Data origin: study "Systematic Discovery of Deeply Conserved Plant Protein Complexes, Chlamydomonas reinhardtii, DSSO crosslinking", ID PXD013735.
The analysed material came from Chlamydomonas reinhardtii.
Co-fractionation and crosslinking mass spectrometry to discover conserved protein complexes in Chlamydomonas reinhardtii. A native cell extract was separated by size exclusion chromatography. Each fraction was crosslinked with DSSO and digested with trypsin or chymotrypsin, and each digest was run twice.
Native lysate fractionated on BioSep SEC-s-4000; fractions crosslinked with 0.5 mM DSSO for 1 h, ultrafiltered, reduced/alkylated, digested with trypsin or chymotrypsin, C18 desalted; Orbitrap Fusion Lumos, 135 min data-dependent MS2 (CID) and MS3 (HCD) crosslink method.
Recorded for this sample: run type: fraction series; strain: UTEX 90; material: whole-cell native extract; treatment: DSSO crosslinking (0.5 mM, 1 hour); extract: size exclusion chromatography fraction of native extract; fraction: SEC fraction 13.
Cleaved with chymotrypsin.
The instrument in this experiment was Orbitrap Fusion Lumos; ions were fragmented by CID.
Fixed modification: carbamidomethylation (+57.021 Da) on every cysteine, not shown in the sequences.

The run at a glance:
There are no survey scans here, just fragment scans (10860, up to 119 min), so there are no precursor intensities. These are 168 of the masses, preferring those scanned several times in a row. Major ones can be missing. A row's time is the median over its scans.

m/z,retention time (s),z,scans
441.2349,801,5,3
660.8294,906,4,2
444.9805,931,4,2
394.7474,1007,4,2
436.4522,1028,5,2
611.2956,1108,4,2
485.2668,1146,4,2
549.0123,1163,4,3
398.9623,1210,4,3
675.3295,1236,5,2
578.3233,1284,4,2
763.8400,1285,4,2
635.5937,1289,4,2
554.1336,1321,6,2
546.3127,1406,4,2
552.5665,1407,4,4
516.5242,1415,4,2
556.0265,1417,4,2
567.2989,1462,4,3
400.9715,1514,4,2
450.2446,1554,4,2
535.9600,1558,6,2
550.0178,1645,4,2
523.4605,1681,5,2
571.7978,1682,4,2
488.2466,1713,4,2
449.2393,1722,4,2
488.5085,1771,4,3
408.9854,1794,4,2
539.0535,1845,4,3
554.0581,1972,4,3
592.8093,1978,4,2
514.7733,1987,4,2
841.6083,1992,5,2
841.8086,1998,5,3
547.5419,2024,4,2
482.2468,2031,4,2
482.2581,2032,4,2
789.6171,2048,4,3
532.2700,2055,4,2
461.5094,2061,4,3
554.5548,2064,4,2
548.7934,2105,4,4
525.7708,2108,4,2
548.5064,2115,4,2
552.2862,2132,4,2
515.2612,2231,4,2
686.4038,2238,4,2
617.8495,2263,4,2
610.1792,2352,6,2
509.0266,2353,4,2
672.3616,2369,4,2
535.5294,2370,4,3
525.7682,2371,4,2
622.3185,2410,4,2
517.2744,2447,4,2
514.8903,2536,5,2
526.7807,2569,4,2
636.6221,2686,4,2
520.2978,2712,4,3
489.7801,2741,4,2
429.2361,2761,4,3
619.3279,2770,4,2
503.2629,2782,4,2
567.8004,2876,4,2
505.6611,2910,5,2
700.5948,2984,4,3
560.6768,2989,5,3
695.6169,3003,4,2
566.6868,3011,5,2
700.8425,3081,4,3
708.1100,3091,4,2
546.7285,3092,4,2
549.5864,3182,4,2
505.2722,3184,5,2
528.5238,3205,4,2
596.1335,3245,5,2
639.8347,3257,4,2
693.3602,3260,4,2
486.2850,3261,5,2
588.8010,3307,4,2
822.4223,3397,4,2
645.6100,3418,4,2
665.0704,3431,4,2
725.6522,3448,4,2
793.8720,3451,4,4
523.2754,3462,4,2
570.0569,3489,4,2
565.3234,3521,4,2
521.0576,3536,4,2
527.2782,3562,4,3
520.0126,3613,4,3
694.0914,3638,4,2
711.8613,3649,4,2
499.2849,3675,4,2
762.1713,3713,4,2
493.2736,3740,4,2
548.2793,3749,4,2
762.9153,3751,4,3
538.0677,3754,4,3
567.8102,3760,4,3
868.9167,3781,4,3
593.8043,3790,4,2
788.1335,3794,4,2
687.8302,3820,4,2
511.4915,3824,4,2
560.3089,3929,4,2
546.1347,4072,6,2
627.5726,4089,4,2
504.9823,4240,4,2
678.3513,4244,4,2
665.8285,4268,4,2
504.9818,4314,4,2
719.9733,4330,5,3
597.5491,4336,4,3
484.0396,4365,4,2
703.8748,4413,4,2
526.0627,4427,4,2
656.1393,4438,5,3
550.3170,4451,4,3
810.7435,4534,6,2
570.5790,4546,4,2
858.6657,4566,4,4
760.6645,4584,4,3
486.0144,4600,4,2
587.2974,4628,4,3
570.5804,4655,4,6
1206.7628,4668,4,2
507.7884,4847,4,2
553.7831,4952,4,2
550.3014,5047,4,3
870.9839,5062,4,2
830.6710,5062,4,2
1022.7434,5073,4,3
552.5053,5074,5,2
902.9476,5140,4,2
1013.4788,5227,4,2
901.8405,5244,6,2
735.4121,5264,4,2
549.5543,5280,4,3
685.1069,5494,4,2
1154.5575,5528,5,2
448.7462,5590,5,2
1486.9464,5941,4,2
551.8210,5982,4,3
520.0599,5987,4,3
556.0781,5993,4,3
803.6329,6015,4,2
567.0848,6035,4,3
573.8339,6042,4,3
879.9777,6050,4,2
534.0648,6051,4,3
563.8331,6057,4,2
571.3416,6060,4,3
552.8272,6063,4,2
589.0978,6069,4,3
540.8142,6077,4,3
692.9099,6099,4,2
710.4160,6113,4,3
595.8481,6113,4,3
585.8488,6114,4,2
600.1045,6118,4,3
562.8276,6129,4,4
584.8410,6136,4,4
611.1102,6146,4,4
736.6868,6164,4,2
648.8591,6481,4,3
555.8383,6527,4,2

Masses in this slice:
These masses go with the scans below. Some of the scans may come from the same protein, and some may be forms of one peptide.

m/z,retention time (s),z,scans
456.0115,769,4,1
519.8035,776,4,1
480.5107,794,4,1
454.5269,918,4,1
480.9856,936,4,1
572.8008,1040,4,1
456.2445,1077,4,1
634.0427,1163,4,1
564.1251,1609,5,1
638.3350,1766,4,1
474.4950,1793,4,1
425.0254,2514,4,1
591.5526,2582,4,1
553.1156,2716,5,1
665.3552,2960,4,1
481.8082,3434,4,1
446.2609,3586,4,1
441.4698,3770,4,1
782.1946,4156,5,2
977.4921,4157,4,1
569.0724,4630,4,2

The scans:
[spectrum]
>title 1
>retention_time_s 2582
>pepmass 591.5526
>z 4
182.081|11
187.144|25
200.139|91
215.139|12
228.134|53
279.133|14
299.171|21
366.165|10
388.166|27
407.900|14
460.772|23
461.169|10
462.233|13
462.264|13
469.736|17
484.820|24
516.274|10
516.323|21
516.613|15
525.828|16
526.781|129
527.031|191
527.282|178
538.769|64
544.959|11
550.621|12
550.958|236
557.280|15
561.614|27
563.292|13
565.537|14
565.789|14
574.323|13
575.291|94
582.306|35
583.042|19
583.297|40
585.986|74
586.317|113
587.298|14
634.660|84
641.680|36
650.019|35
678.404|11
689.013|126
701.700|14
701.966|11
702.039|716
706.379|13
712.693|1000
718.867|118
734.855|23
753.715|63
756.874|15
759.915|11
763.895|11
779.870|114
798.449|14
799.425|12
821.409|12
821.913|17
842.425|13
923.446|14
Fragment ions: a2 at 200.139 | b2 at 228.134 | b3 at 299.171 | b4 at 462.233 | prec-NH3++++ at 587.298 | y17+++ at 634.660 | y18+++ at 689.013 | y19+++ at 712.693
Shortlist:
1. NIAYPATGCQKKLEVDDEAKL: toss-up

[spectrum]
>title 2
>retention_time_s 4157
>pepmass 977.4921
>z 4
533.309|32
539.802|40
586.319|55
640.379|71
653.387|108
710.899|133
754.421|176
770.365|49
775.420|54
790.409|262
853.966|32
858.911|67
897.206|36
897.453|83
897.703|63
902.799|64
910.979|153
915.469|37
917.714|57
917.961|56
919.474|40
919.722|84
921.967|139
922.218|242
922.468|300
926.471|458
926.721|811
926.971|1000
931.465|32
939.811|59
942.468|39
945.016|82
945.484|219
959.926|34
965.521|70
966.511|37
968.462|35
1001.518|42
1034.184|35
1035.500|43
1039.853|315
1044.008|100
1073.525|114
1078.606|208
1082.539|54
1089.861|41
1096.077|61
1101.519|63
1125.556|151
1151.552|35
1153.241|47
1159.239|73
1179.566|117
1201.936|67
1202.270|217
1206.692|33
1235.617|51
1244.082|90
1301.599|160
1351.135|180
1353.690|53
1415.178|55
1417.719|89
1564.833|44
Fragment ions: y4 at 533.309 | b9++ at 539.802 | b5 at 640.379 | b11++ at 653.387 | b12++ at 710.899 | b6 at 754.421 | b13++ at 775.420 | y7 at 790.409 | y15++ at 858.911 | b23+++ at 902.799 | b16++ at 910.979 | b24+++ at 945.484 | b8 at 965.521 | b26+++ at 1001.518 | y18-NH3++ at 1035.500 | b27+++ at 1039.853 | y18++ at 1044.008 | y10 at 1073.525 | b9 at 1078.606 | b29+++ at 1082.539 | y29+++ at 1089.861 | b19++ at 1096.077 | y19++ at 1101.519 | b30+++ at 1125.556 | b31+++ at 1159.239 | y21++ at 1179.566 | b32+++ at 1201.936 | b32+++ isotope at 1202.270 | b10 at 1206.692 | y22++ at 1244.082 | y23++ at 1301.599 | y24++ at 1351.135 | b23++ at 1353.690 | y25++ at 1415.178 | b24++ at 1417.719
Shortlist:
1. RILQENPNLKVDEGVDQLEERTEQPADGAETKVW: near certain

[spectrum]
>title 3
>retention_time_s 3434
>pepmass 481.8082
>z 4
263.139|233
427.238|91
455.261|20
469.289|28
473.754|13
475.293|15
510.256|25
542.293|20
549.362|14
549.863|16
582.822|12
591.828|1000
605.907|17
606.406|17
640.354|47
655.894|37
Fragment ions: y10++ at 549.362 | y10++ isotope at 549.863 | y11++ at 605.907 | y11++ isotope at 606.406
Shortlist:
1. KVFEPILVIGRAKVKNL: toss-up

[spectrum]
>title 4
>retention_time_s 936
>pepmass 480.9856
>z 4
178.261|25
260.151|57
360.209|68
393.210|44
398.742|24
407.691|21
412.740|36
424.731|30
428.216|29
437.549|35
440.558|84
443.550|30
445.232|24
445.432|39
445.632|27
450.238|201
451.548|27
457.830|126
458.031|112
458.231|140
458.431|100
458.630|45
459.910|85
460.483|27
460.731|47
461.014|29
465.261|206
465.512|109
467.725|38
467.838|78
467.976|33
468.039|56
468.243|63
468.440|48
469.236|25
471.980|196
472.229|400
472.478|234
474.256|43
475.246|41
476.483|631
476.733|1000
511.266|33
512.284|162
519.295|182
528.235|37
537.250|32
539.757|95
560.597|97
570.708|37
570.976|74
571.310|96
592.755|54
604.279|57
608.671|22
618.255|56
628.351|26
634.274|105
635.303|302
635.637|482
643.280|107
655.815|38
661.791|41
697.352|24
Fragment ions: y4++ at 260.151 | y6++ at 360.209 | y7++ at 424.731 | prec-H2O++++ at 476.483 | prec-NH3++++ at 476.733 | y4 at 519.295 | b10-H2O++ at 528.235 | y9++ at 539.757 | y15+++ at 560.597 | b11-H2O++ at 592.755 | y10++ at 604.279 | b12-H2O++ at 643.280 | y11++ at 661.791 | b7-NH3 at 697.352
Shortlist:
1. QLAKGTDEDDETVPKKM[+15.9949]: very likely

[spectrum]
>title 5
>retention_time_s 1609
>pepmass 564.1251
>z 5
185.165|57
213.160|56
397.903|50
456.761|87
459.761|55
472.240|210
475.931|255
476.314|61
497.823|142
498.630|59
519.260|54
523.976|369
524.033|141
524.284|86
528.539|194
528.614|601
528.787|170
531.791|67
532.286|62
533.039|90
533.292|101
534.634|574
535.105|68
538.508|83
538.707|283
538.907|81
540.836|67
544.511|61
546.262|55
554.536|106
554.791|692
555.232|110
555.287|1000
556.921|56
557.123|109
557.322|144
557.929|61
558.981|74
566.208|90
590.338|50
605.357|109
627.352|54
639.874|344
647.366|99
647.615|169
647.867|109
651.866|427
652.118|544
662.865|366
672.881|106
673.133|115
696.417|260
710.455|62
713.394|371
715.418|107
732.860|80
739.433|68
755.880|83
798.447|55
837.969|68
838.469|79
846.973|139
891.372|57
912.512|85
Fragment ions: a2 at 185.165 | b2 at 213.160 | y12+++ at 475.931 | y8++ at 476.314 | y9++ at 540.836 | y10++ at 605.357 | b12++ at 639.874 | y11++ at 662.865 | b13++ at 696.417 | y12++ at 713.394 | y14++ at 798.447 | y15-H2O++ at 837.969 | y15-H2O++ isotope at 838.469 | y15++ at 846.973
Shortlist:
1. VIVKKGEQELPGLTDEEKPRIRGPK: very likely

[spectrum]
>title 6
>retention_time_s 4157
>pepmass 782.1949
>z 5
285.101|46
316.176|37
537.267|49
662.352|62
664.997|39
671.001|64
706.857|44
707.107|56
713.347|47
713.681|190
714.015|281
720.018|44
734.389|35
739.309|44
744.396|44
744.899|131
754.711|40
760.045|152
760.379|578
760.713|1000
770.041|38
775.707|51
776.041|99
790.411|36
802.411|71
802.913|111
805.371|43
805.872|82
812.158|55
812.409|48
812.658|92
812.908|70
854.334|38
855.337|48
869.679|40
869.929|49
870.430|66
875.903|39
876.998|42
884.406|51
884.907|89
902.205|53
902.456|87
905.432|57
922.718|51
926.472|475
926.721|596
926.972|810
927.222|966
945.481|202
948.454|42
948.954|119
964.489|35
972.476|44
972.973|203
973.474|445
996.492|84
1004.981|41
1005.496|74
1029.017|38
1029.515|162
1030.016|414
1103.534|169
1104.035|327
Fragment ions: y10++ at 537.267 | y5 at 662.352 | y7 at 790.411 | y8 at 905.432 | b24+++ at 945.481
Shortlist:
1. RILQENPNLKVDEGVDQLEERTEQPADGAETKVW: toss-up

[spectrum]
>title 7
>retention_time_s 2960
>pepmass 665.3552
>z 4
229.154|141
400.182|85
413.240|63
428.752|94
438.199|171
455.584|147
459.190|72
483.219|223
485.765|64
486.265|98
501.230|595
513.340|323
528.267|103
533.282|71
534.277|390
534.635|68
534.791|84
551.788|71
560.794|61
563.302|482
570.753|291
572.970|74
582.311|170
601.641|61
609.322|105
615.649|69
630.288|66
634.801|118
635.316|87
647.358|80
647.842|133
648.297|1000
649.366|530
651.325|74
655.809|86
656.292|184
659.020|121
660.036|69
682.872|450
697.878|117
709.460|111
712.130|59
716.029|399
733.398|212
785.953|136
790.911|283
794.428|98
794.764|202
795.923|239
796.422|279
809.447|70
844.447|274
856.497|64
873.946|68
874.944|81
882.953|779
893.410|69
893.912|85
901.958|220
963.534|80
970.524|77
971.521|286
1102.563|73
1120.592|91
Fragment ions: y2 at 229.154 | b8++ at 428.752 | y15+++ at 455.584 | int PVM[+15.9949]D at 459.190 | b9++ at 486.265 | b5 at 513.340 | b10++ at 534.791 | y19+++ at 601.641 | b12++ at 647.842 | y15++ at 682.872 | b7 at 709.460 | y17++ at 795.923 | y17++ isotope at 796.422 | y18++ at 844.447 | b8 at 856.497 | y19++ at 901.958 | b9 at 971.521
Shortlist:
1. KLTGLPVM[+15.9949]DPPEPAAEARGAAGAGRPL: very likely

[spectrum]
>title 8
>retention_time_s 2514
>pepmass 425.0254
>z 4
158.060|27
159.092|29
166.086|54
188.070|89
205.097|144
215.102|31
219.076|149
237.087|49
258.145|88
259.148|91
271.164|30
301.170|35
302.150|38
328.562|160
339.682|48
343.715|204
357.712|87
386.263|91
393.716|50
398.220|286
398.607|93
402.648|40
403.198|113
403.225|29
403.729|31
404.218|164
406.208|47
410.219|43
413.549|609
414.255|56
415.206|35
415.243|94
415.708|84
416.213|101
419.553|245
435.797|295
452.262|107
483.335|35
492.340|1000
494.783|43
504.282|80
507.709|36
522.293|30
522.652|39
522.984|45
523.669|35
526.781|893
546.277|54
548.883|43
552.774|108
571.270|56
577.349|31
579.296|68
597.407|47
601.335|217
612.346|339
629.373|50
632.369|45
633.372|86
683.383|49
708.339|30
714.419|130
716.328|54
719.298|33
Fragment ions: b5++ at 301.170 | y9+++ at 328.562 | b6++ at 357.712 | y7++ at 386.263 | y11+++ at 398.607 | b7++ at 414.255 | y8++ at 435.797 | y9++ at 492.340 | b4 at 504.282 | y14+++ at 523.669 | y10++ at 548.883 | y11++ at 597.407 | b5 at 601.335 | b6 at 714.419
Shortlist:
1. KVFEPILVIGRAKVK: very likely

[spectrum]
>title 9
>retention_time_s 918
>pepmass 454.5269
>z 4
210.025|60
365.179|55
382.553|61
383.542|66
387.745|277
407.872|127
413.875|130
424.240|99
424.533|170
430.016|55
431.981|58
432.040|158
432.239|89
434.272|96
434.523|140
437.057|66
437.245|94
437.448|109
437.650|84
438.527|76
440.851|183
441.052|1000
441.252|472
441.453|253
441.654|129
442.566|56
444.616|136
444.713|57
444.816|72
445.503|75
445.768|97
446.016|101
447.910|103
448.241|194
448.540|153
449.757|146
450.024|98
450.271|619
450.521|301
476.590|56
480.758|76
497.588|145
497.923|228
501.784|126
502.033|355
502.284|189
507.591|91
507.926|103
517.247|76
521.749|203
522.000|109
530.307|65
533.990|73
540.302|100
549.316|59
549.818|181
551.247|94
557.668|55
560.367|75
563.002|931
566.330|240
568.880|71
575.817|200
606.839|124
Fragment ions: nothing assigned
Shortlist: unassigned

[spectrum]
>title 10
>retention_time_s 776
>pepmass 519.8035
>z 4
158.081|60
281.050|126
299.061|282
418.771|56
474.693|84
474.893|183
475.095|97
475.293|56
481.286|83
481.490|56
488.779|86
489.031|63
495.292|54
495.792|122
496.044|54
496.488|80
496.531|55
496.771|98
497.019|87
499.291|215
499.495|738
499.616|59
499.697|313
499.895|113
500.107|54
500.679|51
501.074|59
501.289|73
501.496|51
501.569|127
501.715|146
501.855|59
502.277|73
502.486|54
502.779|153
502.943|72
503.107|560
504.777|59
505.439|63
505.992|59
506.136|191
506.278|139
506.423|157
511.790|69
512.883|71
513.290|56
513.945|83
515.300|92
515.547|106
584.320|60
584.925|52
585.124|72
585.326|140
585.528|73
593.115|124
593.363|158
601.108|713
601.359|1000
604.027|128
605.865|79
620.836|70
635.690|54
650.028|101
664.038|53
Fragment ions: y7++ at 418.771 | b4-NH3 at 481.286 | b8++ at 499.291 | b12+++ at 499.616 | prec-H2O++++ at 515.300 | prec-NH3++++ at 515.547 | b15+++ at 604.027 | b10++ at 620.836
Shortlist:
1. VRNKIKEENEKKKGKTF: toss-up

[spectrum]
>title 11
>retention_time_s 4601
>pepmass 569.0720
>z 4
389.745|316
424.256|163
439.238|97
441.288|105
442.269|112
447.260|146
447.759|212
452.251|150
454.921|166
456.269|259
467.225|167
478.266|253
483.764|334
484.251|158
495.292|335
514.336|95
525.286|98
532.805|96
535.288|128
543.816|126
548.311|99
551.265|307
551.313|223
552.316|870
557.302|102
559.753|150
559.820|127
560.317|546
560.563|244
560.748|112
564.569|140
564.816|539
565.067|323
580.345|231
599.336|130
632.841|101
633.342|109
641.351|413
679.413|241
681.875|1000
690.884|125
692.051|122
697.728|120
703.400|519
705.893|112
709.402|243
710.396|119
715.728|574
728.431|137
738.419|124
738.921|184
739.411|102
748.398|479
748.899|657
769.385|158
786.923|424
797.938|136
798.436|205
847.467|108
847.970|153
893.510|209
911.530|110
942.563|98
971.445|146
Fragment ions: y7++ at 389.745 | int DVVK at 442.269 | y8++ at 447.260 | b8-NH3++ at 447.759 | y4 at 452.251 | y12+++ at 454.921 | b8++ at 456.269 | b10++ at 548.311 | b5 at 557.302 | prec-H2O++++ at 564.569 | prec-NH3++++ at 564.816 | prec-NH3++++ isotope at 565.067 | y5 at 580.345 | b11-NH3++ at 632.841 | y11++ at 633.342 | b11++ at 641.351 | y6 at 679.413 | y12++ at 681.875 | b12++ at 690.884 | y18+++ at 692.051 | b19+++ at 703.400 | y19+++ at 715.728 | y13++ at 738.419 | y13++ isotope at 738.921 | b13++ at 748.398 | b13++ isotope at 748.899 | b14++ at 797.938 | b14++ isotope at 798.436 | b15++ at 847.467 | b15++ isotope at 847.970 | y8 at 893.510 | b8 at 911.530
Shortlist:
1. KANDKIQLPSWVDVVKTGKF: near certain

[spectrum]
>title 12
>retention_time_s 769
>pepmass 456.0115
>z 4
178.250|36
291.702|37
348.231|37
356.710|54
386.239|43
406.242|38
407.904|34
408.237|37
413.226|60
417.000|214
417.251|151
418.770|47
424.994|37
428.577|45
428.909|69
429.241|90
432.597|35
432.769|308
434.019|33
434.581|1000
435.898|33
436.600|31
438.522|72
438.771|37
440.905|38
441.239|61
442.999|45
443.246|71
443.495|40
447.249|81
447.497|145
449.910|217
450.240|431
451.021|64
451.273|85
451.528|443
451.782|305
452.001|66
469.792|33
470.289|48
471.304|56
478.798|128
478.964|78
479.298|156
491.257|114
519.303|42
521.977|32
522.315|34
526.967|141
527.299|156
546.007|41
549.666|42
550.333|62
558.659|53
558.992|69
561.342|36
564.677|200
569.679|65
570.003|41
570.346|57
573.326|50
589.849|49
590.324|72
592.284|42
Fragment ions: nothing assigned
Shortlist: unassigned

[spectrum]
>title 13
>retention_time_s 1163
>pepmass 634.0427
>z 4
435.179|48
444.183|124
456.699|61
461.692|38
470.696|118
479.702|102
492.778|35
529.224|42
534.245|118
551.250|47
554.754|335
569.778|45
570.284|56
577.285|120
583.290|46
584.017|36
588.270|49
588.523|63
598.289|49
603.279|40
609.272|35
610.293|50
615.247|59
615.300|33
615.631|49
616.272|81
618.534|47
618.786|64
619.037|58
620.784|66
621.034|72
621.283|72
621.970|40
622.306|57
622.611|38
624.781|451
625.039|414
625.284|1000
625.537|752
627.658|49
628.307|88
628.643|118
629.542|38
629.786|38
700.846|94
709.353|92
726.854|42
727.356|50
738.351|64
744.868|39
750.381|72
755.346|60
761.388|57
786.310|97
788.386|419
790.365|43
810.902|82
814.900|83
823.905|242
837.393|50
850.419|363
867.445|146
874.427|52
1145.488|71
Fragment ions: b9-H2O++ at 435.179 | b9++ at 444.183 | b10-H2O++ at 470.696 | b10++ at 479.702 | y17+++ at 583.290 | b6 at 615.247 | prec-H2O++++ at 629.542 | prec-NH3++++ at 629.786 | y13++ at 709.353 | y14++ at 744.868 | b8 at 786.310 | y15++ at 788.386 | y16-H2O++ at 814.900 | y16++ at 823.905 | y17++ at 874.427
Shortlist:
1. NRDGGDGNTASAPQPKKEAAEGESF: very likely

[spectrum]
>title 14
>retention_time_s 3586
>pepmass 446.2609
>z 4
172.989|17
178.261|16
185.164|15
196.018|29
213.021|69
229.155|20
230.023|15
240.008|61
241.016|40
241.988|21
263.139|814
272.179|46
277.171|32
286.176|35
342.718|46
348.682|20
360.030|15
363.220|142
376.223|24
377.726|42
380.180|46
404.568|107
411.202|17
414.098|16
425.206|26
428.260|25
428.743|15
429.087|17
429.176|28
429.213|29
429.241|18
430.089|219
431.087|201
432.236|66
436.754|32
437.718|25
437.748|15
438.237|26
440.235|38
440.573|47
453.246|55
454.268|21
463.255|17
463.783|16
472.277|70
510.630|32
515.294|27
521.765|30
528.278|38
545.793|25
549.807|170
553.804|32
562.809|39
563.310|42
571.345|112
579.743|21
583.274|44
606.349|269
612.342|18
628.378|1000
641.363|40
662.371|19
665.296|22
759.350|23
Fragment ions: y6+++ at 277.171 | b5++ at 286.176 | b6++ at 342.718 | y10+++ at 404.568 | b8++ at 428.743 | b4-H2O at 454.268 | y7++ at 463.783 | b4 at 472.277 | y9++ at 549.807 | b5 at 571.345 | y10++ at 606.349
Shortlist:
1. KLETVLGDPVKIRQW: likely

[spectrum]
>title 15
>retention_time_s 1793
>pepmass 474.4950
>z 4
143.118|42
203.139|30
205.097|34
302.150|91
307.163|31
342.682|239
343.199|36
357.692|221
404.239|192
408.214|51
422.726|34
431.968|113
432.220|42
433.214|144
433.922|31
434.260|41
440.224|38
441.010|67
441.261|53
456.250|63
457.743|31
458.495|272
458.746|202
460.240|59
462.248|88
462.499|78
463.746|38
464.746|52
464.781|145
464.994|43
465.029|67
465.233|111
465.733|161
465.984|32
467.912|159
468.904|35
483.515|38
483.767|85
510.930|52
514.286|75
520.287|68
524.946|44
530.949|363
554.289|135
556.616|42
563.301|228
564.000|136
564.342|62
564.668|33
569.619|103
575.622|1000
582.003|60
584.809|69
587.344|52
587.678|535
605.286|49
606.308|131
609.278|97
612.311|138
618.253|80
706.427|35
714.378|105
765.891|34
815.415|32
Fragment ions: a2 at 143.118 | y3-H2O at 302.150 | y5++ at 307.163 | y6++ at 342.682 | y15++++ at 431.968 | y15++++ isotope at 432.220 | prec-CH4SO++++ at 458.495 | prec-CH4SO++++ isotope at 458.746 | y16++++ at 460.240 | y8++ at 463.746 | y13+++ at 510.930 | y9++ at 520.287 | y14+++ at 556.616 | y15+++ at 575.622 | y10++ at 584.809 | b11++ at 606.308 | y13++ at 765.891
Shortlist:
1. GIGHSM[+15.9949]KEILEAHRGPF: near certain

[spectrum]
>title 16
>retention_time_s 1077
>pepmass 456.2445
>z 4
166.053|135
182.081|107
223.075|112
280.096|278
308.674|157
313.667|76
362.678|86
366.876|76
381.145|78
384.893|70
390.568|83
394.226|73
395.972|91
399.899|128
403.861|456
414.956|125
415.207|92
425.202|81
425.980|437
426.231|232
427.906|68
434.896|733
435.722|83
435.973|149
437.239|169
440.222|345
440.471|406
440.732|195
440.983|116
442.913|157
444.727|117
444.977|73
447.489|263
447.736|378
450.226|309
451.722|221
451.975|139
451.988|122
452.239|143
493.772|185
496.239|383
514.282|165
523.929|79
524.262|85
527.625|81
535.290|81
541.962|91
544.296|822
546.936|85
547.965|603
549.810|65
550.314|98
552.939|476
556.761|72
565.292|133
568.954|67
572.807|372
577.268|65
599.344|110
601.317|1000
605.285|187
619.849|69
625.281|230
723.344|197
Fragment ions: y1 at 182.081 | y6++ at 362.678 | b10+++ at 366.876 | b11+++ at 399.899 | y3 at 425.202 | b12+++ at 442.913 | prec-NH3++++ at 451.988 | prec-NH3++++ isotope at 452.239 | y4 at 496.239 | b10++ at 549.810 | y15+++ at 565.292 | b11++ at 599.344 | y5 at 625.281
Shortlist:
1. KTPKGEKTIDVEADKY: very likely

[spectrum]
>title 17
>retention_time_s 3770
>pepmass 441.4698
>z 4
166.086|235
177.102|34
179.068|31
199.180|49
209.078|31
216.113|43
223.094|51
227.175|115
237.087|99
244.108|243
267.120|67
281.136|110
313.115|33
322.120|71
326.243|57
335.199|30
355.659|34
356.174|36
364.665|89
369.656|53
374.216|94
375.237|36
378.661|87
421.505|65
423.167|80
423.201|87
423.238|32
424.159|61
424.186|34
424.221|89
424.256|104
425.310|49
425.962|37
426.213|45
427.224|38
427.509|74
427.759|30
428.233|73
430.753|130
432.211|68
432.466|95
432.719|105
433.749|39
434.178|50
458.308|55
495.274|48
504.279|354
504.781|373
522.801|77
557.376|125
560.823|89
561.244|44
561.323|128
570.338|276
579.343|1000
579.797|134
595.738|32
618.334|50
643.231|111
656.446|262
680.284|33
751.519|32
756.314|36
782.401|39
Fragment ions: y1 at 166.086 | b6-H2O++ at 313.115 | b6++ at 322.120 | b7-H2O++ at 369.656 | y9+++ at 374.216 | y6++ at 375.237 | b7++ at 378.661 | y7-H2O++ at 430.753 | b8-H2O++ at 434.178 | y8-H2O++ at 495.274 | y8++ at 504.279 | y8++ isotope at 504.781 | y9++ at 560.823 | y10++ at 618.334 | b6 at 643.231 | b7 at 756.314
Shortlist:
1. DSHTSDLEEISRKVF: very likely

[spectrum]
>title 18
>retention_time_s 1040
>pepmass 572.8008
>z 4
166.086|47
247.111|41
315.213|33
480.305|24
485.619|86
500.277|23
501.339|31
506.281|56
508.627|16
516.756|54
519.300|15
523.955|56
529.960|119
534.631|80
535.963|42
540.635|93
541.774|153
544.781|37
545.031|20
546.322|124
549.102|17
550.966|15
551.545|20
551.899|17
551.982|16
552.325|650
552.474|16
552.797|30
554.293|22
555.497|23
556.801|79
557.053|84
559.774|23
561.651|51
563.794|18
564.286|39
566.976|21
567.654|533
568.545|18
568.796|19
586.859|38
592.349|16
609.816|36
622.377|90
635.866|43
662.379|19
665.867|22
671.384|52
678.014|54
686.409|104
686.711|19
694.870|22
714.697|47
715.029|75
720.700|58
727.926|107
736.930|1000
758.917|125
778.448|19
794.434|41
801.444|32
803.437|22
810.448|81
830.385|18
Fragment ions: nothing assigned
Shortlist: not identified

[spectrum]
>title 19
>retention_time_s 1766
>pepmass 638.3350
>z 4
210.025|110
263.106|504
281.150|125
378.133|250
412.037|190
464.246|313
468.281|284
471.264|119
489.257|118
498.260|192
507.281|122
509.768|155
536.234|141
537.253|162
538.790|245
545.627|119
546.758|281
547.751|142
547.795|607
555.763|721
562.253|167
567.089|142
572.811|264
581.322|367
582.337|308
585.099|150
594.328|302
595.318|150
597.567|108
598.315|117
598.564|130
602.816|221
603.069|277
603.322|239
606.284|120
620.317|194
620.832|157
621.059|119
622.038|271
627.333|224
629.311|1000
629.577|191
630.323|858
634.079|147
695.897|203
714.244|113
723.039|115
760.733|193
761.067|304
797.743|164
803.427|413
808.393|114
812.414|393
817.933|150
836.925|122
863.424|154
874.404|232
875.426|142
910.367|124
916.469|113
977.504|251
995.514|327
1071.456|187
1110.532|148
Fragment ions: y7++ at 468.281 | y12+++ at 507.281 | y13+++ at 545.627 | y9++ at 582.337 | y19++++ at 602.816 | y19++++ isotope at 603.069 | y19++++ 2nd isotope at 603.322 | prec-NH3++++ at 634.079 | y11++ at 695.897 | y17+++ at 723.039 | y18+++ at 760.733 | y18+++ isotope at 761.067 | y19+++ at 803.427 | b14++ at 808.393 | y13++ at 817.933 | b15-H2O++ at 863.424 | b8 at 916.469
Shortlist:
1. AAQIRNFDDENLIDKKNARRY: very likely

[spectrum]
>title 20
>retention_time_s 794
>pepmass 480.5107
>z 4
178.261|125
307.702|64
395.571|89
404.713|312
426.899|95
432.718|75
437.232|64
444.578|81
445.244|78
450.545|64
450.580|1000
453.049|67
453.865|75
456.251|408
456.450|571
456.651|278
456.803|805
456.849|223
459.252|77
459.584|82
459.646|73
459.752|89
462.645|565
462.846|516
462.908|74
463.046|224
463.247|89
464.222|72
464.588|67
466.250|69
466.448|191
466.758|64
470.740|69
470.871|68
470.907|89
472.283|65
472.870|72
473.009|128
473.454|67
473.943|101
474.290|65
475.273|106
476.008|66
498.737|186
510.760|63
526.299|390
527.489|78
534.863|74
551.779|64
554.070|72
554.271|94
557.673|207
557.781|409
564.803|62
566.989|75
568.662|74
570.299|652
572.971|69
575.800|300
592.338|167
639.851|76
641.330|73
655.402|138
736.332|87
Fragment ions: y12+++ at 426.899 | y8++ at 432.718 | y13+++ at 450.580 | prec-H2O++++ at 476.008 | b5 at 570.299 | y11++ at 575.800 | b11++ at 592.338 | y12++ at 639.851 | b6 at 641.330 | y7 at 736.332
Shortlist:
1. RLANDAKSAKKGGGDRQF: likely

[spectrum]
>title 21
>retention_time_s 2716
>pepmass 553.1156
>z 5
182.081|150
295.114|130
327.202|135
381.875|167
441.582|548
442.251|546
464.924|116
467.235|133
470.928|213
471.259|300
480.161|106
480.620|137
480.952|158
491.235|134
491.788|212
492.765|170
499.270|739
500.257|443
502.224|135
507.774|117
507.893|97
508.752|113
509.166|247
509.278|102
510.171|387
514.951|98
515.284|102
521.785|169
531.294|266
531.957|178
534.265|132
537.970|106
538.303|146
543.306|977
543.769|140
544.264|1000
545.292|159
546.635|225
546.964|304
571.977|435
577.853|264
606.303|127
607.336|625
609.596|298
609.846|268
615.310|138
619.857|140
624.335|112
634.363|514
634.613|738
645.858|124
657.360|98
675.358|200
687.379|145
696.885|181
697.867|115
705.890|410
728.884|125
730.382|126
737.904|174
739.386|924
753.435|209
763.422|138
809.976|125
Fragment ions: b3 at 327.202 | y9+++ at 381.875 | y12+++ at 470.928 | y12+++ isotope at 471.259 | y8++ at 521.785 | b11++ at 619.857 | y11++ at 657.360 | y12-H2O++ at 696.885 | y12++ at 705.890 | b14++ at 753.435 | b15++ at 809.976
Shortlist:
1. NLVIVKKGEQELPGLTDEEKPRIR: very likely

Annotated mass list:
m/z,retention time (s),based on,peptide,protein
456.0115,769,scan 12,not assigned,-
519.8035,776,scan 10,VRNKIKEENEKKKGKTF (only a guess),"Uncharacterized protein (A8HNX3), if the peptide is right"
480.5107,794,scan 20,RLANDAKSAKKGGGDRQF (uncertain),"ABT, if the peptide is right"
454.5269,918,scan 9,not assigned,-
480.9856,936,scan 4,QLAKGTDEDDETVPKKM[+15.9949],RCC1-like domain-containing protein (A8JGJ7)
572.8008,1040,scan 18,not assigned,-
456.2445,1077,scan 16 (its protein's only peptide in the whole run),KTPKGEKTIDVEADKY,FDX2 (rests on one peptide)
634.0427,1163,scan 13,NRDGGDGNTASAPQPKKEAAEGESF,Fungal lipase-type domain-containing protein (A0A2K3DE56)
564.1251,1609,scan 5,VIVKKGEQELPGLTDEEKPRIRGPK,40S ribosomal protein S6 (A8J1G8)
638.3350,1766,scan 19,AAQIRNFDDENLIDKKNARRY,3-oxoacyl-[acyl-carrier-protein] synthase (A0A2K3D7U3)
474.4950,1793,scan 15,GIGHSM[+15.9949]KEILEAHRGPF,psaA
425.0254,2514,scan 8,KVFEPILVIGRAKVK,Small ribosomal subunit protein uS9c (A8HSU7)
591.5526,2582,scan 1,NIAYPATGCQKKLEVDDEAKL (uncertain),"40S ribosomal protein S6 (A8J1G8), if the peptide is right"
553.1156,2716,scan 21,NLVIVKKGEQELPGLTDEEKPRIR,40S ribosomal protein S6 (A8J1G8)
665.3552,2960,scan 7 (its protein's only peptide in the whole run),KLTGLPVM[+15.9949]DPPEPAAEARGAAGAGRPL,Rhodanese domain-containing protein (A0A2K3DG19) (rests on one peptide)
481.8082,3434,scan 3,KVFEPILVIGRAKVKNL (uncertain),"Small ribosomal subunit protein uS9c (A8HSU7), if the peptide is right"
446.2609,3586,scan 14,KLETVLGDPVKIRQW (uncertain),"Dynein axonemal heavy chain 7 (A0A2K3E486), if the peptide is right"
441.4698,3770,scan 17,DSHTSDLEEISRKVF,psaA
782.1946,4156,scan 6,RILQENPNLKVDEGVDQLEERTEQPADGAETKVW (uncertain),"Eukaryotic translation initiation factor 3 subunit C (A0A2K3DTD5), if the peptide is right"
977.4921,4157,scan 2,RILQENPNLKVDEGVDQLEERTEQPADGAETKVW,Eukaryotic translation initiation factor 3 subunit C (A0A2K3DTD5)
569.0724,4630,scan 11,KANDKIQLPSWVDVVKTGKF,Small ribosomal subunit protein eS19 (A8I403)

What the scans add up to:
- Scans 5 and 21: 2 peptides of 40S ribosomal protein S6 (CHLRE_09g400650v5, A8J1G8). These scans cover residues 112-138 of its 248 residues. Scan 1 may belong here too.
- Scans 15 and 17: 2 peptides of Photosystem I P700 chlorophyll a apoprotein A1 (psaA, P12154). These scans cover residues 60-74 and 317-333 of its 751 residues.